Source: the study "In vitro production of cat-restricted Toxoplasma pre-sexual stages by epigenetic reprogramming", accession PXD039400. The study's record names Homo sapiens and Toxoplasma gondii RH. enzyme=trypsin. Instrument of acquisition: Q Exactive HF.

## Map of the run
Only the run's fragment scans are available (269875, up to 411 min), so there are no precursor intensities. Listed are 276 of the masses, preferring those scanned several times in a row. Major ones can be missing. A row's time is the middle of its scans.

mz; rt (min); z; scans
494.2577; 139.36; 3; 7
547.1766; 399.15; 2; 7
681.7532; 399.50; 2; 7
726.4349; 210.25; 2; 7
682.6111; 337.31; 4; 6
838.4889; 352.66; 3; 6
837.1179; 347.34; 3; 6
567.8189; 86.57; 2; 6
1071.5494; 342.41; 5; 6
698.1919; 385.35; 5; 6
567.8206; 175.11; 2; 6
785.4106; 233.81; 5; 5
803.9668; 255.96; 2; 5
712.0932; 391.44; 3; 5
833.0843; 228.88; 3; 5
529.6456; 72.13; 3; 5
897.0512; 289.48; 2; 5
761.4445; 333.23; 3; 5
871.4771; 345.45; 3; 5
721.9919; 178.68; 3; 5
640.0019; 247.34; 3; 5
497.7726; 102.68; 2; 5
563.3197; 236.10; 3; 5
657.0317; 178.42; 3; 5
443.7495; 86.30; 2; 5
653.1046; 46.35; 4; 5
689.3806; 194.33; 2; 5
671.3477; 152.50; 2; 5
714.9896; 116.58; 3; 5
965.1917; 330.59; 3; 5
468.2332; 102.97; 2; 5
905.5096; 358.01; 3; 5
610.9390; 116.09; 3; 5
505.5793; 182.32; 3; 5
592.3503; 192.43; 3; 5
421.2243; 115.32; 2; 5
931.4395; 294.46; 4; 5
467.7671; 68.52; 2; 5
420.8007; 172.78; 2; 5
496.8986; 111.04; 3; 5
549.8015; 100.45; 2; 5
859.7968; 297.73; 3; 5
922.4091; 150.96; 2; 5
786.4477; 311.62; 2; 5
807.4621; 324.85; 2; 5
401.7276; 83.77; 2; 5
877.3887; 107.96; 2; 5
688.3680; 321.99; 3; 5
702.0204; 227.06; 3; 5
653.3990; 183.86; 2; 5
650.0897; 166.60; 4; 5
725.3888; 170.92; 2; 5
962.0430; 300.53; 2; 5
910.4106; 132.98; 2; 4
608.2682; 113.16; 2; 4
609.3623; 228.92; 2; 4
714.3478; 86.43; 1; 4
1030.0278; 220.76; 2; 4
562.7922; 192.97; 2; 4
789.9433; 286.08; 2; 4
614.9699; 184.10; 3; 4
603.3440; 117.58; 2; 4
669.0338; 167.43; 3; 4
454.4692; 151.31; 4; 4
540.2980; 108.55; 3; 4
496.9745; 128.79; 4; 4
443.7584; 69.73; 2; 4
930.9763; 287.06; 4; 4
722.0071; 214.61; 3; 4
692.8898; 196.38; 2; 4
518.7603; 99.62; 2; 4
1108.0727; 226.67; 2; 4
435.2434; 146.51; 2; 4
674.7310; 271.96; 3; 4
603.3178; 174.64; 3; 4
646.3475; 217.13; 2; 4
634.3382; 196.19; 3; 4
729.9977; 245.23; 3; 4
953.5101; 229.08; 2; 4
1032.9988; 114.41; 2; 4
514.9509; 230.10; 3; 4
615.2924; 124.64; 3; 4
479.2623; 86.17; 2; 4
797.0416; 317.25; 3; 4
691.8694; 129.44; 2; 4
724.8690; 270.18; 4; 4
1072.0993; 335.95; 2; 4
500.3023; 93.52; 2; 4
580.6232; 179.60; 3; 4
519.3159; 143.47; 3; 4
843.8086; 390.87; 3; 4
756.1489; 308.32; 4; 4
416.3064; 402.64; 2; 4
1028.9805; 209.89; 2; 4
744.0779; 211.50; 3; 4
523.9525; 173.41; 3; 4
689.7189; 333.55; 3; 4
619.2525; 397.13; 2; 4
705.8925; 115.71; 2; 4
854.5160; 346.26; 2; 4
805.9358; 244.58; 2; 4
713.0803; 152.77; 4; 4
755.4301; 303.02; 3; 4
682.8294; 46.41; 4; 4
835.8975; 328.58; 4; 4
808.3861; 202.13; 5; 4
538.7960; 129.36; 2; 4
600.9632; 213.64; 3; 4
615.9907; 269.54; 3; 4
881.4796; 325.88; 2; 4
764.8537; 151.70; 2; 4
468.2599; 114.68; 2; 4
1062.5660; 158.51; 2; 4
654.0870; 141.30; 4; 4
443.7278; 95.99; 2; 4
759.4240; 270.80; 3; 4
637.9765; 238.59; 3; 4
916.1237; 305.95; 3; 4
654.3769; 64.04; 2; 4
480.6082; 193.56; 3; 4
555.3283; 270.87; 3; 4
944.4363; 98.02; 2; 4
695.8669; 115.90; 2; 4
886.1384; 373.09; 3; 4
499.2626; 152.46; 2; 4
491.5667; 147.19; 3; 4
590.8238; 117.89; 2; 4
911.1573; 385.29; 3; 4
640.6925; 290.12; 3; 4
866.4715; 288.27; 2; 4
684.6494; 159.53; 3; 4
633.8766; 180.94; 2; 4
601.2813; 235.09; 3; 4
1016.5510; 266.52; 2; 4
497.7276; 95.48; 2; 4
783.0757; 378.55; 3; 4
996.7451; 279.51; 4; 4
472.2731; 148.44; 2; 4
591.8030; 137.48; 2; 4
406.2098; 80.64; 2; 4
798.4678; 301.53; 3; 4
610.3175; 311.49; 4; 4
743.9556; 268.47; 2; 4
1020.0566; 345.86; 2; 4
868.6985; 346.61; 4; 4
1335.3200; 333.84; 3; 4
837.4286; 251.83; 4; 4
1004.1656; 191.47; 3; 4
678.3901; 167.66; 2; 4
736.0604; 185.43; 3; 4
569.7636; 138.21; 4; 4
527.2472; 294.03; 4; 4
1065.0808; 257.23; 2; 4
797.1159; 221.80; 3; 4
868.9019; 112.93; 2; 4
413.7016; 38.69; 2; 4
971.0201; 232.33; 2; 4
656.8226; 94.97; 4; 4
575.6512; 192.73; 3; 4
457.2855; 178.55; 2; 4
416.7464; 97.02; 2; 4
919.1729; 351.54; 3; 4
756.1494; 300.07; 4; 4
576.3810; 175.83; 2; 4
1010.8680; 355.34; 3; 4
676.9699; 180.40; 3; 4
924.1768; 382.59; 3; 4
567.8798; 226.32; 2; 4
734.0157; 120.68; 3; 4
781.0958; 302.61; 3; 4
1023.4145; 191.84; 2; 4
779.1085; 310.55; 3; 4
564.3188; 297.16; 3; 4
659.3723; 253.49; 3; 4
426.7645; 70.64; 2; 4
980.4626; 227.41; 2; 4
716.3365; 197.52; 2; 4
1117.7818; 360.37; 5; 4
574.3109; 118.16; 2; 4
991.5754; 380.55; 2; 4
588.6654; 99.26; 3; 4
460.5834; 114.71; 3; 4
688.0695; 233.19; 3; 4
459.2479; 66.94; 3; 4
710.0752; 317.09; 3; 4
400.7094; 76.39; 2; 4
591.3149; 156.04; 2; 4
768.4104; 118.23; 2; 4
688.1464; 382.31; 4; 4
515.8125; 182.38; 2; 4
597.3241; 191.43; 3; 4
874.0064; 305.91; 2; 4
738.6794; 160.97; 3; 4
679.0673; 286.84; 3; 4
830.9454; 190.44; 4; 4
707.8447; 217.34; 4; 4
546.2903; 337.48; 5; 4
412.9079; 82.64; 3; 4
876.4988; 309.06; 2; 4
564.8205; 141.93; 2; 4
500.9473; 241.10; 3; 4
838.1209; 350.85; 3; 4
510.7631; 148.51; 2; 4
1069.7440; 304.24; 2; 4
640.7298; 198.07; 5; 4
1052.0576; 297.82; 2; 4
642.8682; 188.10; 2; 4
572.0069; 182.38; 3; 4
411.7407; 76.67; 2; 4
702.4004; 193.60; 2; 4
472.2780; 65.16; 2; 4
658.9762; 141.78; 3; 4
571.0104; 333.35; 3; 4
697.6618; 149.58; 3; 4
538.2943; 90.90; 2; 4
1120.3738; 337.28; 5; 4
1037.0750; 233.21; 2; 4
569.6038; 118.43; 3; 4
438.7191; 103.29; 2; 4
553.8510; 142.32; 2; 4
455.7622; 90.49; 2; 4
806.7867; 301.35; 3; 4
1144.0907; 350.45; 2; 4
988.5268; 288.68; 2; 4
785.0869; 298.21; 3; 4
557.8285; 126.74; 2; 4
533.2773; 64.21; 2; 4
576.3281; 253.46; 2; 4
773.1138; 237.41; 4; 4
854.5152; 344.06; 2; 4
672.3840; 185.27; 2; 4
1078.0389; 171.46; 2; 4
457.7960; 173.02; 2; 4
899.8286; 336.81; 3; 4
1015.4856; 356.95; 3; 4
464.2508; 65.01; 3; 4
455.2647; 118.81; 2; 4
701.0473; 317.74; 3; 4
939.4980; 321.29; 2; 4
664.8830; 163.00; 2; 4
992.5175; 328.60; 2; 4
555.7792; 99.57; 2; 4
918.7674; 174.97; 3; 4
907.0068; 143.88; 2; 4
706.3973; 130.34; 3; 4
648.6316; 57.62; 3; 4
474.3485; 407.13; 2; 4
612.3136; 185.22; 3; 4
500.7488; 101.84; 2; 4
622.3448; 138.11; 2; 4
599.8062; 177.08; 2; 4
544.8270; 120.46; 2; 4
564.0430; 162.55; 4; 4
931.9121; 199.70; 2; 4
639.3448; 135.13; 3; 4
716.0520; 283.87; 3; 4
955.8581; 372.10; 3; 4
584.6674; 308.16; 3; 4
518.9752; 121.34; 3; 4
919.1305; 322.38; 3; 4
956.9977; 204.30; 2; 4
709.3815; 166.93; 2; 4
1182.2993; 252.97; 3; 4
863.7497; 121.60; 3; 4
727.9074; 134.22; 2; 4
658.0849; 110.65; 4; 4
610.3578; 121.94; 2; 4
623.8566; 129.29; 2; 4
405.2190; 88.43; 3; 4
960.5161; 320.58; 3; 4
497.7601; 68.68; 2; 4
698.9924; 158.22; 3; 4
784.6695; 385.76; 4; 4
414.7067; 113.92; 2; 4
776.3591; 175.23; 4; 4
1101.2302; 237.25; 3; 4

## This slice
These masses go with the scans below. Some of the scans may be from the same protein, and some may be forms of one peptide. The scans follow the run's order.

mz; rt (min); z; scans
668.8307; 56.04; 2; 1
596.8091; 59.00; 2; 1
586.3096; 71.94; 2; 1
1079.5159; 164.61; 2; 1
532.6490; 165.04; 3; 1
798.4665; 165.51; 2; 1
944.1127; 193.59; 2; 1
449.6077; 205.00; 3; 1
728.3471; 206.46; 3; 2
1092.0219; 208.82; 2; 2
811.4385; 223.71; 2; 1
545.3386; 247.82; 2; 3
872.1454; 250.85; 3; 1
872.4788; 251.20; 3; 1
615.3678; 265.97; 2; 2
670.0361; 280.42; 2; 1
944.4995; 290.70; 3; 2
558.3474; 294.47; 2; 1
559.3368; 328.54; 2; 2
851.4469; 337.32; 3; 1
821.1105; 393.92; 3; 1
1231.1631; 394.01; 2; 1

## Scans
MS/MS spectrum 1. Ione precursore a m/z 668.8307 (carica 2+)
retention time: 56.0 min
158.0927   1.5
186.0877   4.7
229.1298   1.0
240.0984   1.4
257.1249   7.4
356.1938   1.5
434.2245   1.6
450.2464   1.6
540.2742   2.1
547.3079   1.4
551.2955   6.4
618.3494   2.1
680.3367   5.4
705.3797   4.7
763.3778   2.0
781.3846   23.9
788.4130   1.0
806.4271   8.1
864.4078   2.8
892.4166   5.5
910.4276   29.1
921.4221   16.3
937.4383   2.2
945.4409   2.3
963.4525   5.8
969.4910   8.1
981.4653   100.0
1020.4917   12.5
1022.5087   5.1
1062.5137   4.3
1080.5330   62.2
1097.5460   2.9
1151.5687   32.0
Fragment matches:
y4+: 450.2464
y5+: 551.2955
y6+: 680.3367
y7+: 781.3846
y8+: 910.4276
y9+: 981.4653
y10+: 1080.5330
y11+: 1151.5687
b2+: 186.0877
b3+: 257.1249
b4+: 356.1938
y7-H2O+: 763.3778
y8-H2O+: 892.4166
y9-H2O+: 963.4525
y10-H2O+: 1062.5137
b3-NH3+: 240.0984
a2+: 158.0927
a3+: 229.1298
ID: NAAVAETETFAGR
Certainty: secure, 99%

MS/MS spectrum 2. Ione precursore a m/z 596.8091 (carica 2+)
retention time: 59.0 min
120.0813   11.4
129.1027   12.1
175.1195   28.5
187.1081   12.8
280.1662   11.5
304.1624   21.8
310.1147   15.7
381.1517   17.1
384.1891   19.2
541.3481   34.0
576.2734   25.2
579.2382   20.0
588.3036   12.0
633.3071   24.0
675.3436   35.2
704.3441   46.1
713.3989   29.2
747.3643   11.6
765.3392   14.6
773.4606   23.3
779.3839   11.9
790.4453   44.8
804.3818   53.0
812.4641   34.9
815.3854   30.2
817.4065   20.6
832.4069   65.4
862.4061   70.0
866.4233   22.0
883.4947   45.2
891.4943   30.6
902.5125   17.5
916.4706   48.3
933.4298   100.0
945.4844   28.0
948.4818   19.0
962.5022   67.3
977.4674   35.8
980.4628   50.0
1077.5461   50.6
Fragment matches:
y1+: 175.1195
y5+: 541.3481
y7+: 713.3989
y8+: 812.4641
y9+: 883.4947
b3+: 310.1147
b4+: 381.1517
b9+: 862.4061
precursor-NH3++: 588.3036
ID: S(fo)GHAVGDIPGVR
Certainty: uncertain, 45%
Not ruled out: (fo)-SGHAVGDIPGVR (outside chance, 35%)
The fragments leave the site open.

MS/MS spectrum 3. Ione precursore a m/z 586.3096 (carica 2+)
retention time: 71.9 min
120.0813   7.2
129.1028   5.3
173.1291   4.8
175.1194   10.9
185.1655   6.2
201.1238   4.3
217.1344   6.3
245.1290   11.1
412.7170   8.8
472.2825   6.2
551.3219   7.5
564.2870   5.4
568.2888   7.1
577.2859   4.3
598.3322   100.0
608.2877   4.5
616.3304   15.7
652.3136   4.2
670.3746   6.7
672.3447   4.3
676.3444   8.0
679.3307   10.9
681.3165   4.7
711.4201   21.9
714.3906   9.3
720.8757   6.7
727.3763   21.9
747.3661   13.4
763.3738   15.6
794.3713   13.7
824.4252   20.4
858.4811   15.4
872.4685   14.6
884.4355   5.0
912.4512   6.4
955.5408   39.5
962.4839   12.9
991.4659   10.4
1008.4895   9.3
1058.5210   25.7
Fragment matches:
y1+: 175.1194
y6+: 598.3322
y7+: 711.4201
y8+: 858.4811
y9+: 955.5408
F immonium: 120.0813
ID: SEPFLPGTAPR
Certainty: secure, 99%

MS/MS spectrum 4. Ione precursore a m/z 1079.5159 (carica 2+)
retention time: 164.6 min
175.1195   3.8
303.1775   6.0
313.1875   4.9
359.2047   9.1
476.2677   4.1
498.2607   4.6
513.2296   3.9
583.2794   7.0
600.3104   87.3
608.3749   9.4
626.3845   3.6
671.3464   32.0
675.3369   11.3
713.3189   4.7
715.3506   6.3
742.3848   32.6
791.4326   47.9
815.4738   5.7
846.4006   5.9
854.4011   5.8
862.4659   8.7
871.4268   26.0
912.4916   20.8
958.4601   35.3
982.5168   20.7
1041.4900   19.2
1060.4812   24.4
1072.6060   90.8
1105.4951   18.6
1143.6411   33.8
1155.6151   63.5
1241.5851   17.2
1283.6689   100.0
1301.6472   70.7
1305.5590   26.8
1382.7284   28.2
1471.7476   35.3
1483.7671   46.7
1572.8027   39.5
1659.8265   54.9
Fragment matches: none
ID: no confident match
A peptide near this m/z would explain some peaks: QALLLSLQDYSGQPASQEAEM(ox)SEAAPAEQR, charge 3, m/z 1078.85; its peaks: y1+ 175.1195, y2+ 303.1775, b3+ 313.1875, y5+ 600.3104, b6+ 626.3845, y6+ 671.3464, y7+ 742.3848, y8+ 871.4268, y9+ 958.4601, y10+ 1105.4951

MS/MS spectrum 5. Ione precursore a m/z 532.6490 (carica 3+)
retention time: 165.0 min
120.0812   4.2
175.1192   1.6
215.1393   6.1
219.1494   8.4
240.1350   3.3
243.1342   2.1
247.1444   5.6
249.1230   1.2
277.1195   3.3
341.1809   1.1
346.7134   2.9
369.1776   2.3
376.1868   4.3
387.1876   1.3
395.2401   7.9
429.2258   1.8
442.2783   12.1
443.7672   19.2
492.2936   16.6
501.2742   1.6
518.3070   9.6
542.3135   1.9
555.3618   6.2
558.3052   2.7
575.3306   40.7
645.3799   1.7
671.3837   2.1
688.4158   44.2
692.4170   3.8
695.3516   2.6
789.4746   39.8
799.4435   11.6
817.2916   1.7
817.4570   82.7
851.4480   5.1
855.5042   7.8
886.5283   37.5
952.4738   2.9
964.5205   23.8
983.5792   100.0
Fragment matches:
y1+: 175.1192
y4+: 442.2783
y5+: 555.3618
y6+: 692.4170
y6++: 346.7134
y7+: 789.4746
y7++: 395.2401
y8+: 886.5283
y8++: 443.7672
y9+: 983.5792
y9++: 492.2936
b2+: 243.1342
b4+: 387.1876
b4-H2O+: 369.1776
a2+: 215.1393
internal PPPH: 429.2258
ID: LEGSLLPPPHIPGIR
Certainty: secure, 99%

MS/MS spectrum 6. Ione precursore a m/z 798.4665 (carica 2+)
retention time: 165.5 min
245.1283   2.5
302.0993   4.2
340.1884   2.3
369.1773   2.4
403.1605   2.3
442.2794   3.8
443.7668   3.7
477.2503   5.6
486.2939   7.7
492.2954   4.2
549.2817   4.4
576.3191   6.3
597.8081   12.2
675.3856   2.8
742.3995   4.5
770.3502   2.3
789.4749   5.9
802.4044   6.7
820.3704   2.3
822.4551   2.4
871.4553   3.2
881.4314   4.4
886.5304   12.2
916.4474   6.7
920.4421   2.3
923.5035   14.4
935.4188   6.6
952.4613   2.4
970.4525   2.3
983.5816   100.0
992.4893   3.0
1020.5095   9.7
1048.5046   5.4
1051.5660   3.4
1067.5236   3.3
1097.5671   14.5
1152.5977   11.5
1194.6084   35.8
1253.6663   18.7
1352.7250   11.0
The same neutral mass as scan 5, in a different charge state and at about the same time. Recurring here: that scan's y4+, y7+, y8+, y8++, y9+ and y9++.
Fragment matches:
y4+: 442.2794
y7+: 789.4749
y8+: 886.5304
y8++: 443.7668
y9+: 983.5816
y9++: 492.2954
b4-H2O+: 369.1773
ID: LEGSLLPPPHIPGIR
Certainty: probable, 90%
Likely also present: FPVTTQTFVVGC(cam)IK, charge 2, m/z 798.93; its peaks: b2+ 245.1283, y4+ 477.2503, y5+ 576.3191, y6+ 675.3856, y7+ 822.4551, y8+ 923.5035, y9+ 1051.5660, y11+ 1253.6663, y12+ 1352.7250

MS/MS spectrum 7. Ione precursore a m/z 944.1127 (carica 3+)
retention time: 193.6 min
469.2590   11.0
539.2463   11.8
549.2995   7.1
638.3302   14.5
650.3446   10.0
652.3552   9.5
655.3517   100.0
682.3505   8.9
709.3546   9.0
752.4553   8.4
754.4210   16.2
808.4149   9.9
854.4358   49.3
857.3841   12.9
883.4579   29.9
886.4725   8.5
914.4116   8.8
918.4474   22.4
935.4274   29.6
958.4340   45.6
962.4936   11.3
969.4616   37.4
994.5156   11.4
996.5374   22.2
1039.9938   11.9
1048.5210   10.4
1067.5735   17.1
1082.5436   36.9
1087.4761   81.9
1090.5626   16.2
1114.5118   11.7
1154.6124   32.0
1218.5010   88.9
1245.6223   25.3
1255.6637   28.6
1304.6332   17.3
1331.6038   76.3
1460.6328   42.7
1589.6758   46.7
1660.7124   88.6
Fragment matches:
y5+: 549.2995
y6+: 650.3446
y8+: 854.4358
y9+: 969.4616
y10+: 1082.5436
y11+: 1245.6223
b7+: 709.3546
b8+: 808.4149
ID: QPESAPVVEEVDDTSYLDGFTSTSVR via the M+2 peak
Certainty: probable, 90%

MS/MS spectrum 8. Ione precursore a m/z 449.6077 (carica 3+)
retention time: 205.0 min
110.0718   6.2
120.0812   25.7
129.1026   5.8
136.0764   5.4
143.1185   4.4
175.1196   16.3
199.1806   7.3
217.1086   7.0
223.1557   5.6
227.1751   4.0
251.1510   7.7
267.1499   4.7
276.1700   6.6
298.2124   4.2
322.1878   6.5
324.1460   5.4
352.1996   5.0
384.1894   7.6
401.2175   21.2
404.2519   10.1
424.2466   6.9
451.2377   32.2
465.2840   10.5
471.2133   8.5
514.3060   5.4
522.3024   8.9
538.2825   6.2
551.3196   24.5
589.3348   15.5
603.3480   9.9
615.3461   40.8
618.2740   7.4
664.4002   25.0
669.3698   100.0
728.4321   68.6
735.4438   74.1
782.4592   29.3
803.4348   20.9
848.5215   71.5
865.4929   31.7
Fragment matches:
y3+: 404.2519
y4+: 551.3196
y5+: 664.4002
y6+: 735.4438
y7+: 848.5215
y1-H2O+: 129.1026
a2+: 143.1185
internal LLA: 298.2124
F immonium: 120.0812
ID: VAGASLLALFKEK
Certainty: probable, 90%

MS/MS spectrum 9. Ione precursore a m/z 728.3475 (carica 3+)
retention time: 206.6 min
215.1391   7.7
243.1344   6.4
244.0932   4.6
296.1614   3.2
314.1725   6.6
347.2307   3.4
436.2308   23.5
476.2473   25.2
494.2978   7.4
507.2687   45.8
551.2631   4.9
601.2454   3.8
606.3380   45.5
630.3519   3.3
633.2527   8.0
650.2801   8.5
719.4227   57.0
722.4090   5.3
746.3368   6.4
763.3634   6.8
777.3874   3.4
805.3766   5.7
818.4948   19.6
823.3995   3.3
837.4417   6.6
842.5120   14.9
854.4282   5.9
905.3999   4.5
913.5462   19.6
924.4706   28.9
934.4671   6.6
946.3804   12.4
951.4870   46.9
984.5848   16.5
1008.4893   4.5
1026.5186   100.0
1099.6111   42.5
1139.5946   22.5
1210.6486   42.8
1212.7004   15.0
Fragment matches:
y4+: 436.2308
y5+: 507.2687
y6+: 606.3380
y7+: 719.4227
y8+: 818.4948
b6+: 650.2801
b7+: 763.3634
b6-NH3+: 633.2527
b7-NH3+: 746.3368
ID: DGSLNYIDENDEVLVAGFGR
Certainty: probable, 90%

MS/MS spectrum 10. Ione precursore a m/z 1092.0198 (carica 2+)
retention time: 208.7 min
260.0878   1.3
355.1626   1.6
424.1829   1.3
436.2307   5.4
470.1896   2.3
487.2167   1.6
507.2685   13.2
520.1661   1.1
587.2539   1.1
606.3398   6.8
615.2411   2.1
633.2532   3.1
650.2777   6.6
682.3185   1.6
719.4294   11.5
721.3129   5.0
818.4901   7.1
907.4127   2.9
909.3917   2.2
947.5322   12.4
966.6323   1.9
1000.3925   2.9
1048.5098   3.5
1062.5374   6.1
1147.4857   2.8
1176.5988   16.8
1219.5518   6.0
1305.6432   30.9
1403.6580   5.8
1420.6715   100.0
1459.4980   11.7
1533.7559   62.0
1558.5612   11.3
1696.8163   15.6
Same neutral mass as scan 9, at another charge, but 2 min later. Recurring here: that scan's b6+, y4+, y5+, y6+ and y8+.
Fragment matches:
y4+: 436.2307
y5+: 507.2685
y6+: 606.3398
y8+: 818.4901
y9+: 947.5322
y11+: 1176.5988
y12+: 1305.6432
y13+: 1420.6715
y14+: 1533.7559
y15+: 1696.8163
b3+: 260.0878
b5+: 487.2167
b6+: 650.2777
b4-H2O+: 355.1626
b5-NH3+: 470.1896
b6-NH3+: 633.2532
ID: DGSLNYIDENDEVLVAGFGR
Certainty: secure, 99%

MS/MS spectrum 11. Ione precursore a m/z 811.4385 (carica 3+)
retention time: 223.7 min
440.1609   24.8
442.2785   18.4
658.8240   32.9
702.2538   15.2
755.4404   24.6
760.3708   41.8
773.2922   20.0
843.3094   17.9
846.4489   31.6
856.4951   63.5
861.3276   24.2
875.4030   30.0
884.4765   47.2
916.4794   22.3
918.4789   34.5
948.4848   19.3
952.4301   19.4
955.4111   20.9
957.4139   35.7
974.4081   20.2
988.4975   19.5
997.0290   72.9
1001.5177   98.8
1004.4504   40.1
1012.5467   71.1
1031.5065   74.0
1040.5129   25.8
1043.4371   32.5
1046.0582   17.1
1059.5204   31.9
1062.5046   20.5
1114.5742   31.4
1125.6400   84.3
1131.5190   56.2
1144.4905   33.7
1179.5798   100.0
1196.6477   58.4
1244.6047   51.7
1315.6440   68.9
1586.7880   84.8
Fragment matches:
y6+: 760.3708
y9+: 1131.5190
y10+: 1244.6047
y11+: 1315.6440
y14+: 1586.7880
y17++: 948.4848
y18++: 997.0290
y18-NH3++: 988.4975
ID: LLGGPPPVISALALQENGEYVHR via the M+2 peak
Certainty: probable, 90%

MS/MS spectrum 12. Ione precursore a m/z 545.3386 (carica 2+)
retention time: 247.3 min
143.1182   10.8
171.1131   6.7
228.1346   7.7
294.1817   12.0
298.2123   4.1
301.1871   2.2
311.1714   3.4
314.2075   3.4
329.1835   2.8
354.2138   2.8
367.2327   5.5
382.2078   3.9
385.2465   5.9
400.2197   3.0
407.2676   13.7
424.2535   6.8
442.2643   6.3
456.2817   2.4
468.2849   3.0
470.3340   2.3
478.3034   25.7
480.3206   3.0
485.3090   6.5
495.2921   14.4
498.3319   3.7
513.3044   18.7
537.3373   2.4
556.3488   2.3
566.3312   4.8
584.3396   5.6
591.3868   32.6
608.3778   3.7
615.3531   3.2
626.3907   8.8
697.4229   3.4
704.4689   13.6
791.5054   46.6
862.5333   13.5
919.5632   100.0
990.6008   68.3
Compared with scan 8, this peptide measures about 257.14 Da lighter. Moved by the same mass: scan 8's y4+ to 294.1817 (y2+ here), y5+ to 407.2676 (y3+ here), y6+ to 478.3034 (y4+ here), y7+ to 591.3868 (y5+ here).
Fragment matches:
y2+: 294.1817
y3+: 407.2676
y4+: 478.3034
y5+: 591.3868
y6+: 704.4689
y7+: 791.5054
y8+: 862.5333
y9+: 919.5632
y10+: 990.6008
b2+: 171.1131
b3+: 228.1346
a2+: 143.1182
internal LLA: 298.2123
internal SLL: 314.2075
internal GASL: 329.1835
internal ASLL: 385.2465
ID: VAGASLLALFK
Certainty: secure, 99%

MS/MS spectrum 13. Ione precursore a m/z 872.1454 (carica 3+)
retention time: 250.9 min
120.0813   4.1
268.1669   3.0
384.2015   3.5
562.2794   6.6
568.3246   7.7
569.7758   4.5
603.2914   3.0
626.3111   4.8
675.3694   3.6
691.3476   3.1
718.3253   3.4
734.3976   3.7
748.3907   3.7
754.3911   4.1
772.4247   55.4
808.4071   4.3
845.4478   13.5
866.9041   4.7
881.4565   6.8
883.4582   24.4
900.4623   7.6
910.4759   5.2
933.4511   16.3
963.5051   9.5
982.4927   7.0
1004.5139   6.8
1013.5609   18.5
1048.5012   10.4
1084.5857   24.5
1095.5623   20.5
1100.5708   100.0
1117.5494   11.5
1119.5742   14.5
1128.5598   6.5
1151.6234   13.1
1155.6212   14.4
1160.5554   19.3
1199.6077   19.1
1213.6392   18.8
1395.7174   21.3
Fragment matches:
y5+: 562.2794
y6+: 675.3694
y7+: 772.4247
y8+: 900.4623
y9+: 1013.5609
y10+: 1084.5857
y11+: 1155.6212
b10+: 982.4927
b11+: 1095.5623
y7-H2O+: 754.3911
y8-NH3+: 883.4582
internal PLSQEA: 626.3111
ID: GGETLEANPLLPAPVAALQPLSQEAK
Certainty: probable, 90%

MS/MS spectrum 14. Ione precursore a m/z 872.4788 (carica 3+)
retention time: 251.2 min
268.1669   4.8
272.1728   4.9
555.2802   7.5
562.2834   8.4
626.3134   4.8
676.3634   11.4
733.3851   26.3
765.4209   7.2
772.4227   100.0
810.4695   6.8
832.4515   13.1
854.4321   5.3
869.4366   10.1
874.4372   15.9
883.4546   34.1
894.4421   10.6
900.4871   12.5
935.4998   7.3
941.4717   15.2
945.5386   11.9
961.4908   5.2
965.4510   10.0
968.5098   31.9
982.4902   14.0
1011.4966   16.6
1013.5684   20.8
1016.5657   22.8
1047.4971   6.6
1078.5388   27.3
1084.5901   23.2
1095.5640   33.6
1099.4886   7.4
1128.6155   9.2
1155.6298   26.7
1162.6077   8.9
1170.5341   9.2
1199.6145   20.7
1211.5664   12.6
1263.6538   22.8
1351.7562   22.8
Fragment matches:
y5+: 562.2834
y7+: 772.4227
y8+: 900.4871
y9+: 1013.5684
y10+: 1084.5901
y11+: 1155.6298
y13+: 1351.7562
b10+: 982.4902
b11+: 1095.5640
b13+: 1263.6538
y8-NH3+: 883.4546
b10-NH3+: 965.4510
b11-NH3+: 1078.5388
internal APV: 268.1669
internal PLSQE: 555.2802
internal PLSQEA: 626.3134
ID: GGETLEANPLLPAPVAALQPLSQEAK via the M+1 peak
Certainty: probable, 90%

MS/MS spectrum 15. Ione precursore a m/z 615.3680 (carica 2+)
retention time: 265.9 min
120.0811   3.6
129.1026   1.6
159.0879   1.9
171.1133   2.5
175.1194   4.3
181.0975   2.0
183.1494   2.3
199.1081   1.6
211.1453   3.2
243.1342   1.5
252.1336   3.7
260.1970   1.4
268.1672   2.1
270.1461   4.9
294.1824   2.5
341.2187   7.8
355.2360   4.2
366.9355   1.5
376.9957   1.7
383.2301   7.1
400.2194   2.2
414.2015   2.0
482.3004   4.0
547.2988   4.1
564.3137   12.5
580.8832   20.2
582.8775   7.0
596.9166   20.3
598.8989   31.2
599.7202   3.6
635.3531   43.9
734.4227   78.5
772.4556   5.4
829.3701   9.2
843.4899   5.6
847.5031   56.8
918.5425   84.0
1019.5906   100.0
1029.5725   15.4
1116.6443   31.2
Fragment matches:
y1+: 175.1194
y4+: 564.3137
y5+: 635.3531
y6+: 734.4227
y7+: 847.5031
y8+: 918.5425
y9+: 1019.5906
y10+: 1116.6443
b2+: 211.1453
b4+: 383.2301
y3-NH3+: 400.2194
b3-H2O+: 294.1824
a2+: 183.1494
a4+: 355.2360
internal VA: 171.1133
internal PT-H2O: 181.0975
internal PT: 199.1081
internal LE: 243.1342
internal PTA-H2O: 252.1336
internal PTA: 270.1461
internal PTALV: 482.3004
F immonium: 120.0811
ID: LPTALVAFLER
Certainty: secure, 99%

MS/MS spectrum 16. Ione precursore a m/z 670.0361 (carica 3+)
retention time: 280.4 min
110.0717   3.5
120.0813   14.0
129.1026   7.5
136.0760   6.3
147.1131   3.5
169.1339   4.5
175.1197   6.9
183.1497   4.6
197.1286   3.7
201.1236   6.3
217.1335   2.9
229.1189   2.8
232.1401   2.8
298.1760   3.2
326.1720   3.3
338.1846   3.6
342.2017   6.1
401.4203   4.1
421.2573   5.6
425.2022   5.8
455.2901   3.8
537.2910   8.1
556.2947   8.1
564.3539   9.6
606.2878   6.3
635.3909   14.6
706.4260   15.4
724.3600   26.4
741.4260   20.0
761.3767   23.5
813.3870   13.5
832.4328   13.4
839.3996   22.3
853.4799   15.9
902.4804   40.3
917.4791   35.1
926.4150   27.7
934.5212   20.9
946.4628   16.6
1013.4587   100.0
Fragment matches:
y1+: 175.1197
y2+: 338.1846
y4+: 564.3539
y5+: 635.3909
y6+: 706.4260
b9+: 902.4804
b7-NH3++: 326.1720
Y immonium: 136.0760
ID: KPGNAVTYAATDLAAILYR
Certainty: probable, 90%

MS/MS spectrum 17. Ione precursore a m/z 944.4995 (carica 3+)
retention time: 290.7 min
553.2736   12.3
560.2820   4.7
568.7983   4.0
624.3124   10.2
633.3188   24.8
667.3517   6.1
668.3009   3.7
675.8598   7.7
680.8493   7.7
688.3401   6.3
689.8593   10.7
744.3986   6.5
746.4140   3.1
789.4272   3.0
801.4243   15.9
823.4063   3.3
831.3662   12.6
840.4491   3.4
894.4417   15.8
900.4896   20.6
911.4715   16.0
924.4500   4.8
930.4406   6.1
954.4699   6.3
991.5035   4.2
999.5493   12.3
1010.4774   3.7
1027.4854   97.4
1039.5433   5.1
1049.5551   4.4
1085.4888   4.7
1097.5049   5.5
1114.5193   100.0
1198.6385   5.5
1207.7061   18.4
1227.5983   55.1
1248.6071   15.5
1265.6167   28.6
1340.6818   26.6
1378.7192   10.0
Fragment matches:
y4+: 553.2736
y5+: 668.3009
y6+: 831.3662
y7+: 930.4406
y8+: 1027.4854
y9+: 1114.5193
y10+: 1227.5983
y11+: 1340.6818
b7+: 840.4491
b8+: 911.4715
b12+: 1265.6167
b12++: 633.3188
b13+: 1378.7192
b13++: 689.8593
b14++: 746.4140
y8-NH3+: 1010.4774
y9-NH3+: 1097.5049
b7-NH3+: 823.4063
b8-NH3+: 894.4417
b9-NH3+: 991.5035
b12-NH3+: 1248.6071
b12-H2O++: 624.3124
b13-H2O++: 680.8493
ID: QNVFIHTAPAEGLLLLSPVYDTYNR
Certainty: secure, 99%

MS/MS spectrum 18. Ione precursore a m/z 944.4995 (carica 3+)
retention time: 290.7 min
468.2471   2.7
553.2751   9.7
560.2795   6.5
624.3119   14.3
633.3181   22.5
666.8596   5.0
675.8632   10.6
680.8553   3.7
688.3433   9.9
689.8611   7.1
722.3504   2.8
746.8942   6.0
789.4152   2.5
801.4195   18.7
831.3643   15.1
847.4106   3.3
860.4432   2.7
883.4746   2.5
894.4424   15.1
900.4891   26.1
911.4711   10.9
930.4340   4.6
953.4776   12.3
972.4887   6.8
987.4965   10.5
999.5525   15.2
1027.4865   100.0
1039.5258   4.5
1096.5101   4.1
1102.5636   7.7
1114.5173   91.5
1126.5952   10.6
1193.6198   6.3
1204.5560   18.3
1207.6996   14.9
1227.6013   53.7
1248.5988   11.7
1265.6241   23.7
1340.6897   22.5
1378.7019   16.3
The same precursor as scan 17 and at about the same time. Recurring here: scan 17's b13++, y4+, y6+, y7+, y8+, y9+, y10+ and y11+.
Fragment matches:
y4+: 553.2751
y6+: 831.3643
y7+: 930.4340
y8+: 1027.4865
y9+: 1114.5173
y10+: 1227.6013
y11+: 1340.6897
b8+: 911.4711
b12+: 1265.6241
b12++: 633.3181
b13+: 1378.7019
b13++: 689.8611
y9-H2O+: 1096.5101
b8-NH3+: 894.4424
b12-NH3+: 1248.5988
b12-H2O++: 624.3119
b13-H2O++: 680.8553
a8+: 883.4746
internal PAEGL: 468.2471
ID: QNVFIHTAPAEGLLLLSPVYDTYNR
Certainty: probable, 90%

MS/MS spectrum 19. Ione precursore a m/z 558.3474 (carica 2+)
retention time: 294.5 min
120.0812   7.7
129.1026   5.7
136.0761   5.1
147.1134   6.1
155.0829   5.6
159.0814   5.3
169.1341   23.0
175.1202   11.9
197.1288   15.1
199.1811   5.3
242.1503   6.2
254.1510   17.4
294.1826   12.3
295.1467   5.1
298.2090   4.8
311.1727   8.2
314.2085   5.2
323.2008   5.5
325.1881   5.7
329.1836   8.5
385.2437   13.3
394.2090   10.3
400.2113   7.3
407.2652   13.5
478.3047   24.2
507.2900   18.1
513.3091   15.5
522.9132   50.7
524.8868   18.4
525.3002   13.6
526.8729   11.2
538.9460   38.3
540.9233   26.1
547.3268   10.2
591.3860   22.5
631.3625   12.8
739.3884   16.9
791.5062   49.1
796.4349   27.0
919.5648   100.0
Relative to scan 12, this peptide measures about 26.02 Da heavier. Recurring here: scan 12's y2+, y3+, y4+, y5+, y7+ and y9+. Shifted by that mass: scan 12's b2+ to 197.1288, b3+ to 254.1510.
Fragment matches:
y1+: 147.1134
y2+: 294.1826
y3+: 407.2652
y4+: 478.3047
y5+: 591.3860
y7+: 791.5062
y9+: 919.5648
b2+: 197.1288
b3+: 254.1510
b4+: 325.1881
b6+: 525.3002
y1-H2O+: 129.1026
b5-H2O+: 394.2090
b6-H2O+: 507.2900
a2+: 169.1341
internal SLL: 314.2085
internal GASL: 329.1836
internal ASLL: 385.2437
F immonium: 120.0812
ID: (+26)-VAGASLLALFK
Certainty: probable, 85%

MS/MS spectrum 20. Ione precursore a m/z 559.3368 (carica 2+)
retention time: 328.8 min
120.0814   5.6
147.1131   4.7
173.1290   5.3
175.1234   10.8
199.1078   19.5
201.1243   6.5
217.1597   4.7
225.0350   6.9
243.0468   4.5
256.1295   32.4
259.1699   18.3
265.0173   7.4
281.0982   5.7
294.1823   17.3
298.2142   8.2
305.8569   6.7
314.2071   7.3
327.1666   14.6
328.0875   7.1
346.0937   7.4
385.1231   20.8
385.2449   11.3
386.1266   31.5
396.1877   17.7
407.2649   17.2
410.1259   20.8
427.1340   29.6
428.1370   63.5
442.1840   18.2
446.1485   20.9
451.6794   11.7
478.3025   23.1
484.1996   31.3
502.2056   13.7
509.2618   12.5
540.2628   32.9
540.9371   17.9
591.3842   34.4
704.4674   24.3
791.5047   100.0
Relative to scan 12, the neutral mass is about 28.00 Da heavier. Shared peaks include that scan's y2+, y3+, y4+, y5+, y6+ and y7+. Shifted by that mass: that scan's b2+ to 199.1078, b3+ to 256.1295.
Fragment matches:
y1+: 147.1131
y2+: 294.1823
y3+: 407.2649
y4+: 478.3025
y5+: 591.3842
y6+: 704.4674
y7+: 791.5047
b2+: 199.1078
b3+: 256.1295
b4+: 327.1666
b5-H2O+: 396.1877
internal SL-CO: 173.1290
internal SL: 201.1243
internal LLA: 298.2142
internal SLL: 314.2071
internal ASLL: 385.2449
F immonium: 120.0814
ID: (fo)-VAGASLLALFK
Certainty: probable, 90%

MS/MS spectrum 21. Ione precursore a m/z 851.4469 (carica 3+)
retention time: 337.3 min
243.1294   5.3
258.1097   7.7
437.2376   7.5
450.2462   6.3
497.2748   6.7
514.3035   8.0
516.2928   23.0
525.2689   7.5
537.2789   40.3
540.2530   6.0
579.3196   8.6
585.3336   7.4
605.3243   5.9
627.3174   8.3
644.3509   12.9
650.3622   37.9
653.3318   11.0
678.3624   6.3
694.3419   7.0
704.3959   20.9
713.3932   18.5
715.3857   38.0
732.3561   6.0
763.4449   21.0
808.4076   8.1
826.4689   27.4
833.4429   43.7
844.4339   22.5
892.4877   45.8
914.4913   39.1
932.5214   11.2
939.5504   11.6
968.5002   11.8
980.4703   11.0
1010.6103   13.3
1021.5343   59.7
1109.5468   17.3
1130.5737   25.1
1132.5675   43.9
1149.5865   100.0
Fragment matches:
y3+: 450.2462
y4+: 537.2789
y5+: 650.3622
y6+: 763.4449
y7+: 892.4877
y8+: 1021.5343
y9+: 1149.5865
b6+: 579.3196
y9-NH3+: 1132.5675
internal QE: 258.1097
internal PPEL: 437.2376
ID: AAPPELPAVEVESIQEEILSFQR
Certainty: probable, 90%

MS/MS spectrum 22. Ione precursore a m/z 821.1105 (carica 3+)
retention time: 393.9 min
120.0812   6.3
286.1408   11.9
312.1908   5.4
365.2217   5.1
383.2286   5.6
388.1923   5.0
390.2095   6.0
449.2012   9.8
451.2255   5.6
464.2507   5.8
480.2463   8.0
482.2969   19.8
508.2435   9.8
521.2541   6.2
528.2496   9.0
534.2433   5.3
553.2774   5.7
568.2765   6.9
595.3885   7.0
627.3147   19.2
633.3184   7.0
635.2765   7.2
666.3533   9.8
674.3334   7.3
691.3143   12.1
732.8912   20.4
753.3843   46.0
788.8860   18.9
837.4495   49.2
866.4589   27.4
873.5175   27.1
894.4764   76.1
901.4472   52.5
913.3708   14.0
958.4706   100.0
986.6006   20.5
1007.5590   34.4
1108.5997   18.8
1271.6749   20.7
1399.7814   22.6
Fragment matches:
y4+: 528.2496
y5+: 691.3143
y7+: 901.4472
y7++: 451.2255
y8+: 958.4706
y11+: 1271.6749
b3+: 286.1408
b4+: 449.2012
y4-CH4SO+: 464.2507
y5-CH4SO+: 627.3147
y7-CH4SO+: 837.4495
y8-CH4SO+: 894.4764
y9-CH4SO+: 1007.5590
y10-CH4SO+: 1108.5997
internal PLT: 312.1908
internal PLTA: 383.2286
internal PLTAV: 482.2969
F immonium: 120.0812
ID: ADVYFPLTAVLVTLGPLYM(ox)FSK
Certainty: probable, 90%

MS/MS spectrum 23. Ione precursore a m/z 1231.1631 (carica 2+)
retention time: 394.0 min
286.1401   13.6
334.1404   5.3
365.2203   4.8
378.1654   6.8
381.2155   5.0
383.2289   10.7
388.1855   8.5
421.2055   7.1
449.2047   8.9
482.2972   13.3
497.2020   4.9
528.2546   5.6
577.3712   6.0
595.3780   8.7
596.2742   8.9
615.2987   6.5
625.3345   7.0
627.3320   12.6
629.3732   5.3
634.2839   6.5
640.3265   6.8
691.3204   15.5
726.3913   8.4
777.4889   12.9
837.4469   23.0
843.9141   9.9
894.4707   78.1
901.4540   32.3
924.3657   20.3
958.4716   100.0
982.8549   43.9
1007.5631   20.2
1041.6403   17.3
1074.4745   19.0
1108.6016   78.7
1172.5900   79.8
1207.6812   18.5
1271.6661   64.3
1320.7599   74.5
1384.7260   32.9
Same neutral mass as scan 22, in a different charge state and at about the same time. Shared peaks include scan 22's b3+, b4+, y4+, y5+, y7+, y8+ and y11+.
Fragment matches:
y3+: 381.2155
y4+: 528.2546
y5+: 691.3204
y7+: 901.4540
y8+: 958.4716
y10+: 1172.5900
y11+: 1271.6661
b3+: 286.1401
b4+: 449.2047
b5+: 596.2742
y8-CH4SO+: 894.4707
y9-CH4SO+: 1007.5631
y10-CH4SO+: 1108.6016
y11-CH4SO+: 1207.6812
y11-H2O++: 627.3320
y12-CH4SO+: 1320.7599
internal DVY: 378.1654
internal PLTA: 383.2289
internal PLTAV: 482.2972
ID: ADVYFPLTAVLVTLGPLYM(ox)FSK
Certainty: probable, 90%

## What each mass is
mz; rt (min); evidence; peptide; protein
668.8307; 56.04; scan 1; NAAVAETETFAGR; Putative transmembrane protein (B9Q3L4)
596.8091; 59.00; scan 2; S(fo)GHAVGDIPGVR (only a guess); Ribosomal protein RPS23 (B9PHL8), if the peptide is right
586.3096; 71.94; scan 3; SEPFLPGTAPR; RNA recognition motif protein (A0A125YXM9)
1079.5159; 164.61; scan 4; unknown; -
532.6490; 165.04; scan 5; LEGSLLPPPHIPGIR; Putative transmembrane protein (B9Q3L4)
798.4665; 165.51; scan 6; LEGSLLPPPHIPGIR; Putative transmembrane protein (B9Q3L4)
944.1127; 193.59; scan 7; QPESAPVVEEVDDTSYLDGFTSTSVR via the M+2 peak; RNA recognition motif protein (A0A125YXM9)
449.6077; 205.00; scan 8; VAGASLLALFKEK; Ribosomal protein RPS23 (B9PHL8)
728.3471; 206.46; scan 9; DGSLNYIDENDEVLVAGFGR; Ribosomal protein RPS23 (B9PHL8)
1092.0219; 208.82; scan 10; DGSLNYIDENDEVLVAGFGR; Ribosomal protein RPS23 (B9PHL8)
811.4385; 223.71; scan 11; LLGGPPPVISALALQENGEYVHR via the M+2 peak; Pseudouridylate synthase, related (B9Q7G7)
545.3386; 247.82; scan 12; VAGASLLALFK; Ribosomal protein RPS23 (B9PHL8)
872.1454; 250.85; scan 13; GGETLEANPLLPAPVAALQPLSQEAK; Pseudouridylate synthase, related (B9Q7G7)
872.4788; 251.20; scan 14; GGETLEANPLLPAPVAALQPLSQEAK via the M+1 peak; Pseudouridylate synthase, related (B9Q7G7)
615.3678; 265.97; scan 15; LPTALVAFLER; RNA recognition motif protein (A0A125YXM9)
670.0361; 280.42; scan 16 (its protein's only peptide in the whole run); KPGNAVTYAATDLAAILYR; arginine--tRNA ligase (A0A125YJ66) (rests on one peptide)
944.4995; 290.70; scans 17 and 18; QNVFIHTAPAEGLLLLSPVYDTYNR; Pseudouridylate synthase, related (B9Q7G7)
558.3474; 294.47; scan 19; (+26)-VAGASLLALFK; Ribosomal protein RPS23 (B9PHL8)
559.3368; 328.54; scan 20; (fo)-VAGASLLALFK; Ribosomal protein RPS23 (B9PHL8)
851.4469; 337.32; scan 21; AAPPELPAVEVESIQEEILSFQR; Pseudouridylate synthase, related (B9Q7G7)
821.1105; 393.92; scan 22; ADVYFPLTAVLVTLGPLYM(ox)FSK; Putative transmembrane protein (B9Q3L4)
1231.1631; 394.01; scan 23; ADVYFPLTAVLVTLGPLYM(ox)FSK; Putative transmembrane protein (B9Q3L4)

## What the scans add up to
- Scans 1, 5, 6, 22 and 23: 3 peptides of Putative transmembrane protein (BN1205_036850, B9Q3L4, Toxoplasma gondii). These scans cover residues 44-56, 66-80 and 117-138 of its 141 residues.
- Scans 3, 7 and 15: 3 peptides of RNA recognition motif protein (TGVEG_208350, A0A125YXM9, Toxoplasma gondii). These scans cover residues 269-279, 316-341 and 351-361 of its 369 residues.
- Scans 8, 9, 10, 12, 19 and 20: 3 peptides of Ribosomal protein RPS23 (BN1205_025830, B9PHL8, Toxoplasma gondii). These scans cover residues 88-107 and 125-137 of its 143 residues. Scan 2 may belong here too.
- Scans 11, 13, 14, 17, 18 and 21: 4 peptides of Pseudouridylate synthase, related (BN1205_064960, B9Q7G7, Toxoplasma gondii). These scans cover residues 566-591, 664-686, 804-828 and 831-853 of its 904 residues.